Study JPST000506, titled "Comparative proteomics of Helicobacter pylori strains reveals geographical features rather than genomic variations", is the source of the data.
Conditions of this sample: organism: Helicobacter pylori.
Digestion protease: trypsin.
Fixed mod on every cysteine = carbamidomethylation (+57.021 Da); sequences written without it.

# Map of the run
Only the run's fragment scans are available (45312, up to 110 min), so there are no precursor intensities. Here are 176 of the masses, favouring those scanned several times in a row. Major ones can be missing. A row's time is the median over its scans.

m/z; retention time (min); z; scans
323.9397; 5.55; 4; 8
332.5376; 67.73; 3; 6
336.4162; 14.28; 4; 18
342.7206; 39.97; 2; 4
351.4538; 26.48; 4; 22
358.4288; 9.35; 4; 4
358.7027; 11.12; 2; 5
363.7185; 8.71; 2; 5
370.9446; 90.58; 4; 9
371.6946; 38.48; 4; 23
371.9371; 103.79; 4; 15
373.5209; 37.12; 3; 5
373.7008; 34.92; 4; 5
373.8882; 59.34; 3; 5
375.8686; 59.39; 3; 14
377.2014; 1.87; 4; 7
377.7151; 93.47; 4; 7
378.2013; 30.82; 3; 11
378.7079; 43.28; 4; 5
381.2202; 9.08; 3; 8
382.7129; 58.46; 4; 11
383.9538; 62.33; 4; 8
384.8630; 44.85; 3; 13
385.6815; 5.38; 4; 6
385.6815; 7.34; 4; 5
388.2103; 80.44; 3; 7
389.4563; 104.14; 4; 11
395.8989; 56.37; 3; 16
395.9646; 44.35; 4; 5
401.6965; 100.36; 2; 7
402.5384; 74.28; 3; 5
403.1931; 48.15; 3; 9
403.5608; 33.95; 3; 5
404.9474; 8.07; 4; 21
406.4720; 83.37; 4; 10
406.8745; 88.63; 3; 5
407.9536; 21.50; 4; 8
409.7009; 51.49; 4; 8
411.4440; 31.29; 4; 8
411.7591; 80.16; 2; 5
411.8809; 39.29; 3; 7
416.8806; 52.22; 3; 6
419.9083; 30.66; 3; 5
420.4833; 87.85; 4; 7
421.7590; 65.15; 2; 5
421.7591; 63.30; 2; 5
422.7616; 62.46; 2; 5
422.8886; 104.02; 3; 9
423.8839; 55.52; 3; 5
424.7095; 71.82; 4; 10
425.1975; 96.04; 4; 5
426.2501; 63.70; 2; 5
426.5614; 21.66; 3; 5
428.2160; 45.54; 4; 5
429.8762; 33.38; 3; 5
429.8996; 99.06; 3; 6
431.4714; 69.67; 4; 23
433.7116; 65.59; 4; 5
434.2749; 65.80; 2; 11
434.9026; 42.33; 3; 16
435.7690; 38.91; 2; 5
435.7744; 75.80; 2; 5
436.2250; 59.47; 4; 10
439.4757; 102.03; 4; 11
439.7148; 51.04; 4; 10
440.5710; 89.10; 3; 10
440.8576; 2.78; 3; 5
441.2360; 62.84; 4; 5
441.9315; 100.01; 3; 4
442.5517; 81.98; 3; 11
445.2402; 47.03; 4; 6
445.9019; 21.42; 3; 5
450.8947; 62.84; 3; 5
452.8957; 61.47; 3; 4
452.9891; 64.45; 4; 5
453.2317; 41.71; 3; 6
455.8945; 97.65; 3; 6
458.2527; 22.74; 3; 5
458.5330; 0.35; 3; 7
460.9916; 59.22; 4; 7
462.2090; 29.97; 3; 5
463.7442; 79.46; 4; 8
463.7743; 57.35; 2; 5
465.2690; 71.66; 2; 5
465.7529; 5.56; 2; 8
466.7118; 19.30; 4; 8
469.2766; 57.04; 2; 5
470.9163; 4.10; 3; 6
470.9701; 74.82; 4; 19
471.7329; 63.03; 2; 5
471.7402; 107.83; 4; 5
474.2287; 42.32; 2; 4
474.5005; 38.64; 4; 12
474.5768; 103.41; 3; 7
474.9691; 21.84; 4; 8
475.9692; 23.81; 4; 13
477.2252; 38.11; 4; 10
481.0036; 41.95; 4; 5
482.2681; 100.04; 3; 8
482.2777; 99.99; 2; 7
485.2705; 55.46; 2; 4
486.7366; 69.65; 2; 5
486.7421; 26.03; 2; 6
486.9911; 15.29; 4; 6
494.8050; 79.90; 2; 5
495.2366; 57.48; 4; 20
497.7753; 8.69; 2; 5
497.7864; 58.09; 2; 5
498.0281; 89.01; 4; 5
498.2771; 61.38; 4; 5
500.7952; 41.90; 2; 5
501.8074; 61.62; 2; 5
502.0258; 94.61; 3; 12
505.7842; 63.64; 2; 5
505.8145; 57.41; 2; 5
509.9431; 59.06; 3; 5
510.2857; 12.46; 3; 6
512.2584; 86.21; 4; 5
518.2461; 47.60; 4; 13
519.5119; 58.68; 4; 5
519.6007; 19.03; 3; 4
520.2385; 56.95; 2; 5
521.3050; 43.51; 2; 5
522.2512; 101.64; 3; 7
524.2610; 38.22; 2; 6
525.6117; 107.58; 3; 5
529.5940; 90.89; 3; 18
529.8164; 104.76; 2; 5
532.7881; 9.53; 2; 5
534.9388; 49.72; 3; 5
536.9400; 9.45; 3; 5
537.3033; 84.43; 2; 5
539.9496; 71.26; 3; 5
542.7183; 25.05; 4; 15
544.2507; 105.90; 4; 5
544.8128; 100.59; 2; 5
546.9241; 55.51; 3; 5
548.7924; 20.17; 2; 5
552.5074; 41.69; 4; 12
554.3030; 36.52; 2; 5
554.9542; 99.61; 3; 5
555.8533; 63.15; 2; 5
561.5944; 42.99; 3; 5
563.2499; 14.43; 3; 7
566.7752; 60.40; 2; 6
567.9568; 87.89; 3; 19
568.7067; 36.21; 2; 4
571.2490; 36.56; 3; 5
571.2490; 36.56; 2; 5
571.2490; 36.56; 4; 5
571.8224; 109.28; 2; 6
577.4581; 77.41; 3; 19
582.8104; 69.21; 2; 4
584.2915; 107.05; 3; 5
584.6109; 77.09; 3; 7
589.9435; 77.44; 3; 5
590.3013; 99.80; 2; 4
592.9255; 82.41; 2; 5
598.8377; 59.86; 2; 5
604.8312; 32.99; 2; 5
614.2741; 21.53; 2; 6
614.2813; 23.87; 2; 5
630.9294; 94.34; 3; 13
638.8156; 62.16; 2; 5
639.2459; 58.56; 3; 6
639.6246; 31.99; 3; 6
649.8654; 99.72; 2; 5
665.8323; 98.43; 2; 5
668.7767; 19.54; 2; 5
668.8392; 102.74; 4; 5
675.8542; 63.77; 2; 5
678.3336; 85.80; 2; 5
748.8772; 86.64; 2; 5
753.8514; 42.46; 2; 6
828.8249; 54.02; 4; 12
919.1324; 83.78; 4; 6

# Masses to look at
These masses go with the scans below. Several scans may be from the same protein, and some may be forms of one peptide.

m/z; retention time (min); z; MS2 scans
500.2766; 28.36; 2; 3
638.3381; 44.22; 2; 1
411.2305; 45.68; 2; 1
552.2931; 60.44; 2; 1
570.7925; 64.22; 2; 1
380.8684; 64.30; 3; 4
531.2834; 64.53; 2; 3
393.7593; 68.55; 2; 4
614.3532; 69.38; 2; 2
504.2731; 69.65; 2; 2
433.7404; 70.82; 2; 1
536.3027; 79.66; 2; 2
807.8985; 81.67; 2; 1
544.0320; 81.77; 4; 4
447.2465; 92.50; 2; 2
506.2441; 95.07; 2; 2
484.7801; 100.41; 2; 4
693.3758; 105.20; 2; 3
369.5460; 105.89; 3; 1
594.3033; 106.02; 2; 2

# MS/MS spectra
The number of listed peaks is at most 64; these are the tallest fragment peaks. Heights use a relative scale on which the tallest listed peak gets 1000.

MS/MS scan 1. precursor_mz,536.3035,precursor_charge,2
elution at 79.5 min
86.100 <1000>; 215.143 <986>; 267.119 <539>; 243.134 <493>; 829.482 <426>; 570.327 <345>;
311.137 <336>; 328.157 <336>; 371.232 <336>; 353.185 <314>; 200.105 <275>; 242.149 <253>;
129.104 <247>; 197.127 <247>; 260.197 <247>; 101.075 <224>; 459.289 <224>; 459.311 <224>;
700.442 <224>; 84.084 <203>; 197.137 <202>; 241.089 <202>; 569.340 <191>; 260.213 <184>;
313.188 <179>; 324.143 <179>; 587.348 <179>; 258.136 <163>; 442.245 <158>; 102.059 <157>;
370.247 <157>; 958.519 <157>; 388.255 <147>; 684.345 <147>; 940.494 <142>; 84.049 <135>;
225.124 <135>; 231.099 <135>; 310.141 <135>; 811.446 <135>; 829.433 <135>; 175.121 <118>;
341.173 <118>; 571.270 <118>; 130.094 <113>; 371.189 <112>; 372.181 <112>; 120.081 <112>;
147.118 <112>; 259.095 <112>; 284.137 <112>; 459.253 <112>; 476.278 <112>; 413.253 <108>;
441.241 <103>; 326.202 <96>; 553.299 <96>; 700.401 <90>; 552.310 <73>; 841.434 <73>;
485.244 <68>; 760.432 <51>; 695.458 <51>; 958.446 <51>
Fragment annotation: 260.197 is y2 | 388.255 is y3 | 459.289 is y4 | 587.348 is y5 | 700.442 is y6 | 829.482 is y7 | 958.519 is y8 | 243.134 is b2 | 372.181 is b3 | 684.345 is b6 | 370.247 is y3-H2O | 371.232 is y3-NH3 | 570.327 is y5-NH3 | 940.494 is y8-H2O | 225.124 is b2-H2O | 215.143 is a2 | 313.188 is int. IQA | 371.189 is int. EIQ
Peptide call: LEEIQAQLK 99%
From: ATP synthase subunit b (atpF, Q9ZK77)

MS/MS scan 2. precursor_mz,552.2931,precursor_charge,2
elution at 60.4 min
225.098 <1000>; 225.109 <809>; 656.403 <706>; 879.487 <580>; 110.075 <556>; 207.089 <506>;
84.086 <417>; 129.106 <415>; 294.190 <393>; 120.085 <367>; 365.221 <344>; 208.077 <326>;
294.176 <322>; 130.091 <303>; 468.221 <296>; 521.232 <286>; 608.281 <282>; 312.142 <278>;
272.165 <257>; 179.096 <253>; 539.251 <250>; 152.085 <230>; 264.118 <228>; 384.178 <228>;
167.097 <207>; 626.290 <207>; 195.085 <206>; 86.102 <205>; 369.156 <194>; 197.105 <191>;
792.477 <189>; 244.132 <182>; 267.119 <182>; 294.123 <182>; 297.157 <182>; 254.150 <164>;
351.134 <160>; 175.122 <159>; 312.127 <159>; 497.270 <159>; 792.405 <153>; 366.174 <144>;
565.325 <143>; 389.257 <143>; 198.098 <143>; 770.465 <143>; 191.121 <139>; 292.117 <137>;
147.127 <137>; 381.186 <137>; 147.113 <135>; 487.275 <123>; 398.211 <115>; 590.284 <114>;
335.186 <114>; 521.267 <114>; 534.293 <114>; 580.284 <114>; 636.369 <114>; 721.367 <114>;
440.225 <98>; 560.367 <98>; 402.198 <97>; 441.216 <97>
Fragment annotation: 147.113 is y1 | 294.176 is y2 | 365.221 is y3 | 565.325 is y5 | 636.369 is y6 | 792.477 is y8 | 879.487 is y9 | 225.098 is b2 | 312.127 is b3 | 369.156 is b4 | 468.221 is b5 | 539.251 is b6 | 626.290 is b7 | 207.089 is b2-H2O | 294.123 is b3-H2O | 608.281 is b7-H2O | 721.367 is b8-H2O | 792.405 is b9-H2O | 197.105 is a2 | 440.225 is a5 | 381.186 is int. HSGV
Peptide call: SHSGVASIAFK 99%
From: Aspartokinase (lysC, O25827)

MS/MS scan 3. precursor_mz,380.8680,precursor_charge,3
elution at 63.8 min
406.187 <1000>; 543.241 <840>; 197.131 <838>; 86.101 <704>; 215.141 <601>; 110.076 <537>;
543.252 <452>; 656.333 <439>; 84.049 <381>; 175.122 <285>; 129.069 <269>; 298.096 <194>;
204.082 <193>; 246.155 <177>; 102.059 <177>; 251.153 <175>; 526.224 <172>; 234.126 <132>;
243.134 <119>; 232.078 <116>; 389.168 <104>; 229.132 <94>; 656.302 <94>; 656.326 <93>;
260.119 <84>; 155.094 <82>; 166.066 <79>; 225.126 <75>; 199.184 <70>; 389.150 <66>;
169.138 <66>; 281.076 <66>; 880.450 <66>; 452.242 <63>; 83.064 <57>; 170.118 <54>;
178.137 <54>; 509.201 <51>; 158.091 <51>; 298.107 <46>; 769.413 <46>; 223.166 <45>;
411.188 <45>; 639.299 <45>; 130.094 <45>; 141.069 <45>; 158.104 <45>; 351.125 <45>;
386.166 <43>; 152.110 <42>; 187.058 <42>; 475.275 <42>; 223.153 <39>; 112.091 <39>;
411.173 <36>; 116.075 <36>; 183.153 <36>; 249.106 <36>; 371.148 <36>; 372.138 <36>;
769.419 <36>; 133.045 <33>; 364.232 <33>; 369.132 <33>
Fragment annotation: 175.122 is y1 | 246.155 is y2 | 406.187 is y3 | 543.241 is y4 | 656.333 is y5 | 769.413 is y6 | 243.134 is b2 | 158.091 is y1-NH3 | 229.132 is y2-NH3 | 526.224 is y4-NH3 | 639.299 is y5-NH3 | 880.450 is y7-H2O | 225.126 is b2-H2O | 215.141 is a2 | 364.232 is int. IIH | 369.132 is int. HCA
Peptide call: EIEIIHCAR 99%
From: Transcription termination/antitermination protein NusA (nusA, Q9ZJA6)

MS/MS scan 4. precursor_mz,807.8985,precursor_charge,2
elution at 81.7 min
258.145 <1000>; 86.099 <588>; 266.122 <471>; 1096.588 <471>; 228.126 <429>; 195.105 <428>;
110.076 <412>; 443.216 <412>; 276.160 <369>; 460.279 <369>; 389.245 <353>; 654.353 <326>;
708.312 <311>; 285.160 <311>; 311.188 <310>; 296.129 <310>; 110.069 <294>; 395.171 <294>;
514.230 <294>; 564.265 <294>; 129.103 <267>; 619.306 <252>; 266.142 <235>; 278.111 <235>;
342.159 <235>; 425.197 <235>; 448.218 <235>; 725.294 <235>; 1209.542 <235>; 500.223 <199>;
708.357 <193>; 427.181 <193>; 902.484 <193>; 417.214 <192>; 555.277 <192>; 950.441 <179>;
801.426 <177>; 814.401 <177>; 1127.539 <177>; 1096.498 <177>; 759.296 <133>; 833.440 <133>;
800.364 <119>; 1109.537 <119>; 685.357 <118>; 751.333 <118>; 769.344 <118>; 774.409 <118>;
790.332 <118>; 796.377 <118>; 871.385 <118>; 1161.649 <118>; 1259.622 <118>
Fragment annotation: 276.160 is y2 | 389.245 is y3 | 460.279 is y4 | 654.353 is y6 | 801.426 is y7 | 902.484 is y8 | 1259.622 is y11 | 814.401 is b8 | 129.103 is y1-H2O | 258.145 is y2-H2O | 796.377 is b8-H2O | 1209.542 is b12-NH3 | 285.160 is int. GLN | 342.159 is int. FGH | 448.218 is int. GLNY | 86.099 is imm(L/I) | 110.069 is imm(H)
Peptide call: AGLNYGHTFGHAIEK 99%
From: 3-dehydroquinate synthase (aroB, A0A7K1NYN3)

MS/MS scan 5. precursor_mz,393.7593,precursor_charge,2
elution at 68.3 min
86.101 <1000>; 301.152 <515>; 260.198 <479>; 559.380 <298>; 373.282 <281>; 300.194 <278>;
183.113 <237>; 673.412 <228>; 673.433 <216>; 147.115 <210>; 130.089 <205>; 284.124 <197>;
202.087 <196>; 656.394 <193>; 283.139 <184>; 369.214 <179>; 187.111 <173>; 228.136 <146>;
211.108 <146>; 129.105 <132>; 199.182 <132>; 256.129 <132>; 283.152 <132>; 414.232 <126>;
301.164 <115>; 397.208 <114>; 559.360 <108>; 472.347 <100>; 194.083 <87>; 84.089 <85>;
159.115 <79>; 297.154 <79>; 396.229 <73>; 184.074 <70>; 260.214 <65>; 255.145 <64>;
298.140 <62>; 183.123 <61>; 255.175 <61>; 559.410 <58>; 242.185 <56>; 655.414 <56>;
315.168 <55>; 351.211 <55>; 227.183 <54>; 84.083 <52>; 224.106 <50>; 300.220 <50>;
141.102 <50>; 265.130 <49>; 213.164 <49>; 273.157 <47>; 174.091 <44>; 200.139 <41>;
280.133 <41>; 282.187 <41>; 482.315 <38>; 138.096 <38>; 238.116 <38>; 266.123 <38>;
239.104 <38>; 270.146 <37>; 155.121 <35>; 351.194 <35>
Fragment annotation: 147.115 is y1 | 260.198 is y2 | 373.282 is y3 | 472.347 is y4 | 559.380 is y5 | 673.433 is y6 | 228.136 is b2 | 315.168 is b3 | 414.232 is b4 | 130.089 is y1-NH3 | 242.185 is y2-H2O | 655.414 is y6-H2O | 656.394 is y6-NH3 | 211.108 is b2-NH3 | 297.154 is b3-H2O | 298.140 is b3-NH3 | 396.229 is b4-H2O | 397.208 is b4-NH3 | 200.139 is a2 | 300.194 is int. SVL | 301.152 is int. NSV | 84.083 is imm(K-NH3)
Peptide call: LNSVLLK 99%
From: Chaperone protein HtpG (htpG, P56116)

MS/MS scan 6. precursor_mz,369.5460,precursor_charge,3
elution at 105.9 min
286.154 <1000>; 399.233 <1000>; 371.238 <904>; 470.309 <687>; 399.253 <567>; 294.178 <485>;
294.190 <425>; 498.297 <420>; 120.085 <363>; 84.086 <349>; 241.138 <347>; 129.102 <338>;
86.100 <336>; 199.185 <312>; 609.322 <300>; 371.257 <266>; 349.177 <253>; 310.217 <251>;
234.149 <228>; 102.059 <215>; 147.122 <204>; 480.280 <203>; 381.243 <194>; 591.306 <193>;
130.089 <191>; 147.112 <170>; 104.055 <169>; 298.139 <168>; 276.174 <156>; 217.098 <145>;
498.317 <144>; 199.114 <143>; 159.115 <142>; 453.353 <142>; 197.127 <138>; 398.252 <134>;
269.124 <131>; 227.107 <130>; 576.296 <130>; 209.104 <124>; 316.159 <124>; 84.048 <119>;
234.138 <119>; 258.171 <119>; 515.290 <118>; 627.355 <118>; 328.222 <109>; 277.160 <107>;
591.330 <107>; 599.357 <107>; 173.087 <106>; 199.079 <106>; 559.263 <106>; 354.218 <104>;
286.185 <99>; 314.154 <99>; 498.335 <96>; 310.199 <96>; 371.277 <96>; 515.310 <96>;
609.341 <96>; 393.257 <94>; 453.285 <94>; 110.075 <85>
Fragment annotation: 147.112 is y1 | 294.178 is y2 | 393.257 is y3 | 197.127 is y3^2 | 480.280 is y4 | 609.322 is y5 | 286.154 is b2 | 399.233 is b3 | 498.297 is b4 | 627.355 is b5 | 129.102 is y1-H2O | 130.089 is y1-NH3 | 591.306 is y5-H2O | 269.124 is b2-NH3 | 241.138 is b4-NH3^2 | 609.341 is b5-H2O | 349.177 is b6-NH3^2 | 371.238 is a3 | 470.309 is a4
Peptide call: RELVESVFK 99%
From: ATP synthase subunit b (atpF, Q9ZK77)

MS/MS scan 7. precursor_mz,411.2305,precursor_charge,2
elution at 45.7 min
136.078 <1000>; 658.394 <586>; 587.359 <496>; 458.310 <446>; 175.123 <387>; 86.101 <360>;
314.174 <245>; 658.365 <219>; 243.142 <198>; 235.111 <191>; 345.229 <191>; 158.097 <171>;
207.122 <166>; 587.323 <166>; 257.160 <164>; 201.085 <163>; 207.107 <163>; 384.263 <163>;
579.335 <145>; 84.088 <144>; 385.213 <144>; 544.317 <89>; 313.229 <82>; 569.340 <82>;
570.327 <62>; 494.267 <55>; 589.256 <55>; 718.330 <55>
Fragment annotation: 175.123 is y1 | 345.229 is y3 | 458.310 is y4 | 587.359 is y5 | 658.394 is y6 | 235.111 is b2 | 158.097 is y1-NH3 | 257.160 is y2-NH3 | 569.340 is y5-H2O | 570.327 is y5-NH3 | 314.174 is int. AEL | 385.213 is int. AELA | 136.078 is imm(Y)
Peptide call: YAELAVR 99%
From: Aspartokinase (lysC, O25827)

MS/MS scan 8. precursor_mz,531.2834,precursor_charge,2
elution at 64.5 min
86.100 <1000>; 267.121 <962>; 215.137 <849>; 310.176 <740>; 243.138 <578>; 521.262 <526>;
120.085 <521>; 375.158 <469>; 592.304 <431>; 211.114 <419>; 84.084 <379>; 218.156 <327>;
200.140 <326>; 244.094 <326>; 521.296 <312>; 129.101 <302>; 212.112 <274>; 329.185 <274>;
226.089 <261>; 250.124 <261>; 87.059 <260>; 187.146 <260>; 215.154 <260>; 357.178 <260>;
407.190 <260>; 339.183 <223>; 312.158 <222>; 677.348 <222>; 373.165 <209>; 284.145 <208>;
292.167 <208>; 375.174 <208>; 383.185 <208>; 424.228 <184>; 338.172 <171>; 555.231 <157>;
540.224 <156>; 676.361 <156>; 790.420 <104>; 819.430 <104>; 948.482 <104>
Fragment annotation: 310.176 is y2 | 521.262 is y4 | 592.304 is y5 | 819.430 is y7 | 948.482 is y8 | 243.138 is b2 | 357.178 is b3 | 129.101 is y1-H2O | 292.167 is y2-H2O | 407.190 is y3-NH3 | 215.137 is a2 | 329.185 is a3
Peptide call: LENLAPNYK 99%
From: 7-carboxy-7-deazaguanine synthase (queE, A0A1Q9J8C4)

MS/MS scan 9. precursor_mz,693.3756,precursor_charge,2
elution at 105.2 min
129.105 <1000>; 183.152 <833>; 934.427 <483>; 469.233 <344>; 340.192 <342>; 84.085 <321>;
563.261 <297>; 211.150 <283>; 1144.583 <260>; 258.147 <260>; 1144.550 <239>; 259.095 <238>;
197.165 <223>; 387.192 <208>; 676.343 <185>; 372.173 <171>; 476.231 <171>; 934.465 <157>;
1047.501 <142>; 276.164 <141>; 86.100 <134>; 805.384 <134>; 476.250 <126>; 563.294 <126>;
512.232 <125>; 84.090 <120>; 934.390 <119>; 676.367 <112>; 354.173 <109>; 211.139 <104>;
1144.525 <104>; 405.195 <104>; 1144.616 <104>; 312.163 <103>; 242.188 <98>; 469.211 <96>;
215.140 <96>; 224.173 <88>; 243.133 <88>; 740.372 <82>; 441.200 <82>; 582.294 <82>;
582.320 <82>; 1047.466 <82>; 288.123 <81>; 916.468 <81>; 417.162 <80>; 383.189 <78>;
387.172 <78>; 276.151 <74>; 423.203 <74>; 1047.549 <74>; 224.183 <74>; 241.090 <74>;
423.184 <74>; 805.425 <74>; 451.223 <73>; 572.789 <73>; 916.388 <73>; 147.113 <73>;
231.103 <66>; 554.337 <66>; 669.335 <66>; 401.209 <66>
Fragment annotation: 147.113 is y1 | 276.151 is y2 | 405.195 is y3 | 476.231 is y4 | 563.261 is y5 | 676.343 is y6 | 805.384 is y7 | 934.427 is y8 | 1047.501 is y9 | 1144.583 is y10 | 572.789 is y10^2 | 242.188 is b2 | 258.147 is y2-H2O | 387.192 is y3-H2O | 224.173 is b2-H2O | 372.173 is int. IEE | 669.335 is int. PIEELS
Peptide call: KIPIEELSAEEK 99%
From: Transcription termination/antitermination protein NusA (nusA, Q9ZJA6)

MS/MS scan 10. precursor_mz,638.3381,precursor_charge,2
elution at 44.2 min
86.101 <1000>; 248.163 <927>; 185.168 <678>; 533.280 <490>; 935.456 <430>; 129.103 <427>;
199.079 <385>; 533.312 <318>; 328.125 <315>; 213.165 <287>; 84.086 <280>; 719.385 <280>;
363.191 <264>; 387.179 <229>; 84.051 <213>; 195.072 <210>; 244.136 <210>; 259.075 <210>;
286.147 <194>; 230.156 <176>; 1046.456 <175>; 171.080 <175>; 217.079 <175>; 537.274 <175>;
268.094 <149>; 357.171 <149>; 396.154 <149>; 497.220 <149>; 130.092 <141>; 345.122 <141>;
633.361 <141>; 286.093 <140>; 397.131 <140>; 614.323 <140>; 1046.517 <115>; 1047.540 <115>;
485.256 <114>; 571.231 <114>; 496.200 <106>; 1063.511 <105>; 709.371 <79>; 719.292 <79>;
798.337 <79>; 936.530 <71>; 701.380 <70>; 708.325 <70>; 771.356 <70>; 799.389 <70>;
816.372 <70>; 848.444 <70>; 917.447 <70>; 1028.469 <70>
Fragment annotation: 248.163 is y2 | 363.191 is y3 | 719.385 is y7 | 848.444 is y8 | 935.456 is y9 | 1063.511 is y10 | 129.103 is y1-H2O | 701.380 is y7-H2O | 917.447 is y9-H2O | 1046.517 is y10-NH3 | 185.168 is a2
Peptide call: IVQSESVGIDTK 99%
From: a variant or close relative of 3-deoxy-manno-octulosonate cytidylyltransferase (kdsB, O25016)

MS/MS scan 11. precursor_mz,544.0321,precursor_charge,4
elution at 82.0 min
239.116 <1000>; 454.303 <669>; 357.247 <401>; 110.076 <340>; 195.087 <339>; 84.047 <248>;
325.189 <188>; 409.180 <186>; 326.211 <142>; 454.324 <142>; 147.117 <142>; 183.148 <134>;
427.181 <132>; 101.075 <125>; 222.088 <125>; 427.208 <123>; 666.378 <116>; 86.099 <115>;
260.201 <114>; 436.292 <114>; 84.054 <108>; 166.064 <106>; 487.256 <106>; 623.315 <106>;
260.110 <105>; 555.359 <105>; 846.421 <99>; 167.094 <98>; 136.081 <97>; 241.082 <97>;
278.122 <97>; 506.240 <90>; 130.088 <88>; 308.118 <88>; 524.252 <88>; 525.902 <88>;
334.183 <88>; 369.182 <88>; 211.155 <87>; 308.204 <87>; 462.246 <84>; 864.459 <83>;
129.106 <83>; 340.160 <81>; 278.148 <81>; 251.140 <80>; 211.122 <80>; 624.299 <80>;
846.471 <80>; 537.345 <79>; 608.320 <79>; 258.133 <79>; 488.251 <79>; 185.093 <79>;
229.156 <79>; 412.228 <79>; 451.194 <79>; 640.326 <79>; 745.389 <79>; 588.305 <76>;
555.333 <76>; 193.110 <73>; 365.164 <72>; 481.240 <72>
Fragment annotation: 260.201 is y2 | 357.247 is y3 | 454.303 is y4 | 555.359 is y5 | 239.116 is b2 | 340.160 is b3 | 524.252 is b5 | 623.315 is b6 | 864.459 is b8 | 130.088 is y1-NH3 | 436.292 is y4-H2O | 537.345 is y5-H2O | 666.378 is y6-NH3 | 462.246 is y8-NH3^2 | 409.180 is b4-H2O | 506.240 is b5-H2O | 211.122 is a2 | 325.189 is int. PVQ
Peptide call: THTSPVQIHTMQEQTPPIK 99%
From: Phenylalanine--tRNA ligase alpha subunit (pheS, P56146)

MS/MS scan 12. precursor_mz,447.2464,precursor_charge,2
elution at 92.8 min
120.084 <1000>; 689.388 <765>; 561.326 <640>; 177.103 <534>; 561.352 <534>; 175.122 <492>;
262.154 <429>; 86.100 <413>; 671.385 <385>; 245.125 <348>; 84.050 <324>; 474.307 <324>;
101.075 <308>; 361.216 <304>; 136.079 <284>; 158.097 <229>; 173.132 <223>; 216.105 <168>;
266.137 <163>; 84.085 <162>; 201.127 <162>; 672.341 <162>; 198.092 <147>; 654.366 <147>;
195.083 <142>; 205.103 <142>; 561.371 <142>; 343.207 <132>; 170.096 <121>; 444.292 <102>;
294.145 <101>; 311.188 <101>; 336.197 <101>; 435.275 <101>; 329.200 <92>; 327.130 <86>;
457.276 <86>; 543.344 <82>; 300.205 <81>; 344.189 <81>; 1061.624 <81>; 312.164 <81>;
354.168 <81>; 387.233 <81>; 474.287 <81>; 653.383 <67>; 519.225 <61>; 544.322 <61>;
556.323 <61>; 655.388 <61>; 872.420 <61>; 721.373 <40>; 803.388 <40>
Fragment annotation: 175.122 is y1 | 262.154 is y2 | 361.216 is y3 | 474.307 is y4 | 561.326 is y5 | 689.388 is y6 | 245.125 is y2-NH3 | 343.207 is y3-H2O | 344.189 is y3-NH3 | 457.276 is y4-NH3 | 671.385 is y6-H2O | 336.197 is y6-H2O^2 | 177.103 is a2 | 120.084 is imm(F)
Peptide call: GFQSLVSR 99%
From: SabA N-terminal extracellular adhesion domain-containing protein (B0X41_02775, A0AB36KD07)

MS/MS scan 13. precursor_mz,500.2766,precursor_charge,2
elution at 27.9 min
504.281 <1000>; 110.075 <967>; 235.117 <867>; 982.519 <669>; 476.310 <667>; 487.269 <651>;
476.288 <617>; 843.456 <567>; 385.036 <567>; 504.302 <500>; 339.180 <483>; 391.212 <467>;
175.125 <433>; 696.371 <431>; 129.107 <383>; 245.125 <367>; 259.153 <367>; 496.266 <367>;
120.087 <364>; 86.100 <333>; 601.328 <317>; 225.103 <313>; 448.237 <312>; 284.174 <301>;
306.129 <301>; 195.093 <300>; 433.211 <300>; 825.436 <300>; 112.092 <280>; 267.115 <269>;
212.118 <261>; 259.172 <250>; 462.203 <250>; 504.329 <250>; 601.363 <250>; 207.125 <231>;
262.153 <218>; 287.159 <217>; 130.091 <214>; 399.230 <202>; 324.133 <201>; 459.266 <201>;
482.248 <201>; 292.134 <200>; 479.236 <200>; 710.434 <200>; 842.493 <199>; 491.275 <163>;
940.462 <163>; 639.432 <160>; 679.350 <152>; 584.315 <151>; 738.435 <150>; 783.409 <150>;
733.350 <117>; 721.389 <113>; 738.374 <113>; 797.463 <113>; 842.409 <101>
Fragment annotation: 262.153 is y2 | 496.266 is y4 | 696.371 is y6 | 843.456 is y7 | 391.212 is b3 | 504.302 is b4 | 825.436 is b7 | 245.125 is y2-NH3 | 479.236 is y4-NH3 | 679.350 is y6-NH3 | 487.269 is b4-NH3 | 584.315 is b5-NH3 | 721.389 is b6-NH3 | 491.275 is prec-H2O^2 | 86.100 is imm(L/I) | 110.075 is imm(H)
Peptide call: RFSLPHSR 99%
From: ATP-dependent Clp protease proteolytic subunit (clpP, P56156)

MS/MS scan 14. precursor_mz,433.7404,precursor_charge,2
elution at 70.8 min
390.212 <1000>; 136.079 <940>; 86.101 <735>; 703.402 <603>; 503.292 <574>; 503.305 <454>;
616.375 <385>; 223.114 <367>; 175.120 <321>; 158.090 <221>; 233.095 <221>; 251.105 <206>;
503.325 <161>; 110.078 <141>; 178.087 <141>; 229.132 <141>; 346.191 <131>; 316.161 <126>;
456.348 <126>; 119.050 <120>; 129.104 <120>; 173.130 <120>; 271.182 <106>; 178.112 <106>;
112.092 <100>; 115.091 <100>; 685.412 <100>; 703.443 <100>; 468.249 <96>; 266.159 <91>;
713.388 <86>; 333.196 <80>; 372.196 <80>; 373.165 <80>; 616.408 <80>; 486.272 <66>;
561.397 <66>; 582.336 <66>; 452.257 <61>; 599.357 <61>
Fragment annotation: 175.120 is y1 | 390.212 is y4 | 503.292 is y5 | 616.375 is y6 | 703.402 is y7 | 251.105 is b2 | 158.090 is y1-NH3 | 229.132 is y2-NH3 | 316.161 is y3-NH3 | 372.196 is y4-H2O | 486.272 is y5-NH3 | 599.357 is y6-NH3 | 685.412 is y7-H2O | 233.095 is b2-H2O
Peptide call: YSLIGSAR 99%
From: NADH-quinone oxidoreductase subunit H (nuoH, O25857)

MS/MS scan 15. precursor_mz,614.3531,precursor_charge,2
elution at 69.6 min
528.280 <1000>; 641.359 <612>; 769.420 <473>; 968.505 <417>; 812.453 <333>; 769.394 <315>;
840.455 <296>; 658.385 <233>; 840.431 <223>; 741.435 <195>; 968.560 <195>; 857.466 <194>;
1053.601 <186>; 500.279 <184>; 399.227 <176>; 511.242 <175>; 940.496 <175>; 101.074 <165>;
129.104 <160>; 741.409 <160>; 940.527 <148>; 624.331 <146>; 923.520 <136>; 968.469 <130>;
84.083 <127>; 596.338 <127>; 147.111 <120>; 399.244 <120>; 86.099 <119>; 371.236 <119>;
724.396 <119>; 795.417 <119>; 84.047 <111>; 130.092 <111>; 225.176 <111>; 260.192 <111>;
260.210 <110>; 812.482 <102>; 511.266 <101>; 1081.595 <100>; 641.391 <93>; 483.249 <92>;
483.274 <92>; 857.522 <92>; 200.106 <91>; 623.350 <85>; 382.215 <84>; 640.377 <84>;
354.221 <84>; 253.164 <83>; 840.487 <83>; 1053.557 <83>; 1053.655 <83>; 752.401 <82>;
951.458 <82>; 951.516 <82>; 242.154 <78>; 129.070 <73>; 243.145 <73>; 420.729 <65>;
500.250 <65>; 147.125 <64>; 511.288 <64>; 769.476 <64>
Compared with scan 1, this peptide measures about 156.10 Da heavier. Shared peaks include that scan's y2. Shifted by that mass: that scan's b2 to 399.227 (b3 here), b3 to 528.280 (b4 here), b6 to 840.455 (b7 here).
Fragment annotation: 147.111 is y1 | 260.192 is y2 | 399.227 is b3 | 528.280 is b4 | 641.359 is b5 | 769.420 is b6 | 840.455 is b7 | 420.729 is b7^2 | 968.505 is b8 | 1081.595 is b9 | 812.453 is y7-NH3 | 940.496 is y8-H2O | 1053.601 is y9-H2O | 253.164 is b2-NH3 | 382.215 is b3-NH3 | 511.242 is b4-NH3 | 623.350 is b5-H2O | 624.331 is b5-NH3 | 752.401 is b6-NH3 | 371.236 is a3 | 500.279 is a4 | 86.099 is imm(L/I)
Peptide call: RLEEIQAQLK 99%
From: ATP synthase subunit b (atpF, Q9ZK77)

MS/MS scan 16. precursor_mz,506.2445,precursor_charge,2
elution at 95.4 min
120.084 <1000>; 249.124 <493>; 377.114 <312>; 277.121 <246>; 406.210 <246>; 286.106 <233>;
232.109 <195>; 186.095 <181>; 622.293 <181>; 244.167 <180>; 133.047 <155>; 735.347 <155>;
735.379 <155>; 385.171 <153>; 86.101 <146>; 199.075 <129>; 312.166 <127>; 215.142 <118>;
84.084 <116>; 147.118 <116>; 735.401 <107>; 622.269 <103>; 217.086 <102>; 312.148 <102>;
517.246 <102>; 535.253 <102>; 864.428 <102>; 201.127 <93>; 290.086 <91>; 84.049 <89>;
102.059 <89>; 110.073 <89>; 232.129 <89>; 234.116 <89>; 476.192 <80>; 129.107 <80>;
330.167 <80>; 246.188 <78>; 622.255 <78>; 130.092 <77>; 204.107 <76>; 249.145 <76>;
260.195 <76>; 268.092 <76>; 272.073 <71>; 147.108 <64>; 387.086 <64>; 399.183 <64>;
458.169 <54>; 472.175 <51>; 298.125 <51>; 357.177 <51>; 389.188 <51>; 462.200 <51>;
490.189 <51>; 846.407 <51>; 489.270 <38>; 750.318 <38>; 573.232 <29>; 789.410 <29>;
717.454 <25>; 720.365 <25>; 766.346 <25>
Fragment annotation: 246.188 is y2 | 406.210 is y3 | 535.253 is y4 | 622.293 is y5 | 735.379 is y6 | 864.428 is y7 | 277.121 is b2 | 389.188 is y3-NH3 | 517.246 is y4-H2O | 846.407 is y7-H2O | 249.124 is a2 | 330.167 is int. EIS | 377.114 is int. SEC | 120.084 is imm(F)
Peptide call: FEISECVK 99%
From: Chaperone protein HtpG (htpG, P56116)

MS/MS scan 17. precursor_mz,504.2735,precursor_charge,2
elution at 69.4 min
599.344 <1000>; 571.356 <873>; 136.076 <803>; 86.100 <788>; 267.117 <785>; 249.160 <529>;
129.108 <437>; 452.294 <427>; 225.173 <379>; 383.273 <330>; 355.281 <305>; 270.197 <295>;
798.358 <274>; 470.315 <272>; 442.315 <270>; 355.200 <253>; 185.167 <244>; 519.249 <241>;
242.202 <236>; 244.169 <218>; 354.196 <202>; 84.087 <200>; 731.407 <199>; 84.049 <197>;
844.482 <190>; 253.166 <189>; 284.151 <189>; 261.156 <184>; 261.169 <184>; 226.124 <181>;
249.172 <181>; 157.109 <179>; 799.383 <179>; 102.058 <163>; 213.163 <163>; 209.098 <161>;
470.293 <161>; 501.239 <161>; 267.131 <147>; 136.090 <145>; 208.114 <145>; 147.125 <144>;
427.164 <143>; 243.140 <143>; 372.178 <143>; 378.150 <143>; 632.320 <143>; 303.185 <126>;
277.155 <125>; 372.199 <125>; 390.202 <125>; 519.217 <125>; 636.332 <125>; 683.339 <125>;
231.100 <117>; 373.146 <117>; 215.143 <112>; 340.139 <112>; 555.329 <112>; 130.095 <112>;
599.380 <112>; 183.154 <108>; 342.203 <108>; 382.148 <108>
Fragment annotation: 261.156 is y2 | 390.202 is y3 | 519.249 is y4 | 632.320 is y5 | 731.407 is y6 | 844.482 is y7 | 277.155 is b2 | 501.239 is y4-H2O | 249.160 is a2 | 136.076 is imm(Y)
Peptide call: YLVIEENK 99%
From: a variant or close relative of Transcription termination/antitermination protein NusA (nusA, Q9ZJA6)

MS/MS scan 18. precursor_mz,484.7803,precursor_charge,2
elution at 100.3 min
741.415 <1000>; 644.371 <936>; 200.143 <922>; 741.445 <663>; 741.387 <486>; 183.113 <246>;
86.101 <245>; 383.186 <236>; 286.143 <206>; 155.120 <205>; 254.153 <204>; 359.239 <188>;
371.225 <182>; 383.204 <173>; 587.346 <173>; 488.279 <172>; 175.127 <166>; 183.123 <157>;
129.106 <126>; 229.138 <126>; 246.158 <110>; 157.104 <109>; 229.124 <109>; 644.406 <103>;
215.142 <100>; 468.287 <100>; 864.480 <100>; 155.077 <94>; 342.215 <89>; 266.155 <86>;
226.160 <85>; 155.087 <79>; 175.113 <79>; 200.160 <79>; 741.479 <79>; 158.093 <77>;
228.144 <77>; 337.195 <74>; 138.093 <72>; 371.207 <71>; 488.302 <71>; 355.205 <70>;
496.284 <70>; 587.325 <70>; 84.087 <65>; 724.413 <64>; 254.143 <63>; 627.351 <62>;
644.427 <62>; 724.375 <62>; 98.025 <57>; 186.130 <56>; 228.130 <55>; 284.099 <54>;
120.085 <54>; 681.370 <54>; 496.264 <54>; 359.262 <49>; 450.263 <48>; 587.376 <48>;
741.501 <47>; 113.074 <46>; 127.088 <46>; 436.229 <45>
Fragment annotation: 246.158 is y2 | 359.239 is y3 | 488.279 is y4 | 587.346 is y5 | 644.371 is y6 | 741.415 is y7 | 371.207 is y7^2 | 228.130 is b2 | 158.093 is y1-NH3 | 228.144 is y2-H2O | 229.124 is y2-NH3 | 342.215 is y3-NH3 | 627.351 is y6-NH3 | 724.413 is y7-NH3 | 200.143 is a2
Peptide call: NLPGVEIAR 99%
From: Agmatine/peptidylarginine deiminase (HG562_00245, A0AAE7P5M7)

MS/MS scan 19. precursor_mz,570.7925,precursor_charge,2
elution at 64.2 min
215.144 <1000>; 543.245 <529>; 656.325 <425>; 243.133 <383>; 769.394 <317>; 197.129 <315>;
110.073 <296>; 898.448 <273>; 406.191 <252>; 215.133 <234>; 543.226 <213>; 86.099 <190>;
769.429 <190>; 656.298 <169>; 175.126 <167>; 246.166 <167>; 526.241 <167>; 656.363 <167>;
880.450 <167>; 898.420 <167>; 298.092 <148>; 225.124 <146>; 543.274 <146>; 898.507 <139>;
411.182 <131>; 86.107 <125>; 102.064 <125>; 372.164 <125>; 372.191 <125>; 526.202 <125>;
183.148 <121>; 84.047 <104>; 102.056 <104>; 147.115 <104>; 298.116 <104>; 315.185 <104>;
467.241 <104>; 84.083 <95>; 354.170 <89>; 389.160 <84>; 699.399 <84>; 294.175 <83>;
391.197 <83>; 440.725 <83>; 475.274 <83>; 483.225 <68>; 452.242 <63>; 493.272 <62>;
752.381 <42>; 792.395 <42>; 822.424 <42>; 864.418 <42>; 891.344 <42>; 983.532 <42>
Same neutral mass as scan 3, at another charge and at about the same time. Shared peaks include scan 3's b2, y3, y4, y5 and y6.
Fragment annotation: 406.191 is y3 | 543.245 is y4 | 656.325 is y5 | 769.429 is y6 | 898.448 is y7 | 243.133 is b2 | 389.160 is y3-NH3 | 752.381 is y6-NH3 | 880.450 is y7-H2O | 440.725 is y7-H2O^2 | 225.124 is b2-H2O | 354.170 is b3-H2O | 467.241 is b4-H2O | 102.056 is a1 | 411.182 is int. IHC | 493.272 is int. EIIH | 86.099 is imm(L/I) | 110.073 is imm(H)
Peptide call: EIEIIHCAR 99%
From: Transcription termination/antitermination protein NusA (nusA, Q9ZJA6)

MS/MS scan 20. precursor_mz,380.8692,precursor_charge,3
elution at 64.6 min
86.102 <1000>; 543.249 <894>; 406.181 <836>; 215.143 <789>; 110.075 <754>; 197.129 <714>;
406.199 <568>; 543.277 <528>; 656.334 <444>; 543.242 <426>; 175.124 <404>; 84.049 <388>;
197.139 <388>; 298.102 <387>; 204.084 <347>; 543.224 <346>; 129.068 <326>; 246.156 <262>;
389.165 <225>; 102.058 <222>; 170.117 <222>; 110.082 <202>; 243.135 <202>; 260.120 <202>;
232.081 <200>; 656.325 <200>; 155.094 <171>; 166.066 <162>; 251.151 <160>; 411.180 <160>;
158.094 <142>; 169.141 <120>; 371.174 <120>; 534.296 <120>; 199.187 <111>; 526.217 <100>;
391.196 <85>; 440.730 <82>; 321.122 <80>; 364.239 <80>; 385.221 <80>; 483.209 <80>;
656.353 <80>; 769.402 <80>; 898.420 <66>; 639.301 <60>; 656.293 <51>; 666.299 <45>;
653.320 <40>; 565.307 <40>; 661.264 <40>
Same precursor as scan 3. Recurring here: that scan's b2, y2, y3, y4, y5 and y6.
Fragment annotation: 246.156 is y2 | 406.181 is y3 | 543.242 is y4 | 656.325 is y5 | 769.402 is y6 | 243.135 is b2 | 158.094 is y1-NH3 | 389.165 is y3-NH3 | 526.217 is y4-NH3 | 639.301 is y5-NH3 | 440.730 is y7-H2O^2 | 215.143 is a2 | 411.180 is int. IHC
Peptide call: EIEIIHCAR 99%
From: Transcription termination/antitermination protein NusA (nusA, Q9ZJA6)

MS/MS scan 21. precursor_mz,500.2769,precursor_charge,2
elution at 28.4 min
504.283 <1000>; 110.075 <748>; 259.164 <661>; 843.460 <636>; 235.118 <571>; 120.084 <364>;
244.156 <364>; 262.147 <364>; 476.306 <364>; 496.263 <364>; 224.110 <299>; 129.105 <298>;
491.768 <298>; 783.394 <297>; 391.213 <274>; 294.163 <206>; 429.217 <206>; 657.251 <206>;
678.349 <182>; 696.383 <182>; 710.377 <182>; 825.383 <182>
The same precursor as scan 13. Recurring here: scan 13's b3, y2, y4, y6 and y7.
Fragment annotation: 262.147 is y2 | 496.263 is y4 | 696.383 is y6 | 843.460 is y7 | 391.213 is b3 | 504.283 is b4 | 491.768 is prec-NH3^2 | 235.118 is int. PH | 120.084 is imm(F)
Peptide call: RFSLPHSR 98%
From: ATP-dependent Clp protease proteolytic subunit (clpP, P56156)

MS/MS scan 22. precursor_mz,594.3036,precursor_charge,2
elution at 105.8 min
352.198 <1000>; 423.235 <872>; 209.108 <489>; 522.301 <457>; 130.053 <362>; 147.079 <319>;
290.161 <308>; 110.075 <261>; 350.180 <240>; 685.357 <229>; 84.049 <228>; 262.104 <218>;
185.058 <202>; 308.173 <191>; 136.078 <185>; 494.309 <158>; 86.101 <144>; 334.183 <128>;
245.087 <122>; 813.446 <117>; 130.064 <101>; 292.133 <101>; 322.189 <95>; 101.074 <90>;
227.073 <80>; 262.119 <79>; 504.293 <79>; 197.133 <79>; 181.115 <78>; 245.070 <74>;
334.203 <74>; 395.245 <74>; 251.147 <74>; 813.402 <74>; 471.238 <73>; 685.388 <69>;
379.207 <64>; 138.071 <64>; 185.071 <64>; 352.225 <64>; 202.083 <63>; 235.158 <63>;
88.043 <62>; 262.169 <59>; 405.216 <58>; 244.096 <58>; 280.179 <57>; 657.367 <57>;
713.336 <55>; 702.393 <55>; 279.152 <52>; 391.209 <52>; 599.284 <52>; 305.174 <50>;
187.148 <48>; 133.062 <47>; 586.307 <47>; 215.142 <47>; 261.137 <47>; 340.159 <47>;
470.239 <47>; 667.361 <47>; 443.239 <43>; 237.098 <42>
Fragment annotation: 147.079 is y1 | 262.104 is y2 | 215.142 is b2 | 352.198 is b3 | 423.235 is b4 | 522.301 is b5 | 685.357 is b6 | 244.096 is y2-H2O | 334.183 is b3-H2O | 504.293 is b5-H2O | 667.361 is b6-H2O | 187.148 is a2 | 494.309 is a5 | 308.173 is int. HAV | 322.189 is int. LHA | 405.216 is int. YQL | 471.238 is int. HAVY | 136.078 is imm(Y)
Peptide call: TLHAVYQLDQ 99%
From: Aspartokinase (lysC, O25827)

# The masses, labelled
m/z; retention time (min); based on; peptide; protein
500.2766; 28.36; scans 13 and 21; RFSLPHSR; clpP
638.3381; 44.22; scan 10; IVQSESVGIDTK; a variant or close relative of kdsB
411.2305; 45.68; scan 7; YAELAVR; lysC
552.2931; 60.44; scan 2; SHSGVASIAFK; lysC
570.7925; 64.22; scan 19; EIEIIHCAR; nusA
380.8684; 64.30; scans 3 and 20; EIEIIHCAR; nusA
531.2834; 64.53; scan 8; LENLAPNYK; queE
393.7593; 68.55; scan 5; LNSVLLK; htpG
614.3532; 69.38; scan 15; RLEEIQAQLK; atpF
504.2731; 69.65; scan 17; YLVIEENK; a variant or close relative of nusA
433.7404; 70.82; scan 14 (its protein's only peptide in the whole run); YSLIGSAR; nuoH (rests on one peptide)
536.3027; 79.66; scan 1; LEEIQAQLK; atpF
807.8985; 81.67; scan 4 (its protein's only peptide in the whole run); AGLNYGHTFGHAIEK; aroB (rests on one peptide)
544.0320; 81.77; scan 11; THTSPVQIHTMQEQTPPIK; pheS
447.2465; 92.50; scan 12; GFQSLVSR; SabA N-terminal extracellular adhesion domain-containing protein (A0AB36KD07)
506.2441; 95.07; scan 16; FEISECVK; htpG
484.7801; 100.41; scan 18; NLPGVEIAR; Agmatine/peptidylarginine deiminase (A0AAE7P5M7)
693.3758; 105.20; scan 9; KIPIEELSAEEK; nusA
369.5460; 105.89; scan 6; RELVESVFK; atpF
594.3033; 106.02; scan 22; TLHAVYQLDQ; lysC

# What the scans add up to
- Scans 1, 6 and 15: 3 peptides of ATP synthase subunit b (atpF, Q9ZK77). These scans cover residues 65-74 and 140-148 of its 171 residues.
- Scans 2, 7 and 22: 3 peptides of Aspartokinase (lysC, O25827). These scans cover residues 352-362 and 389-405 of its 405 residues.
- Scans 3, 9, 17, 19 and 20: 3 peptides of Transcription termination/antitermination protein NusA (nusA, Q9ZJA6) or of its close relatives.
- Scans 5 and 16: 2 peptides of Chaperone protein HtpG (htpG, P56116). These scans cover residues 159-166 and 613-619 of its 621 residues.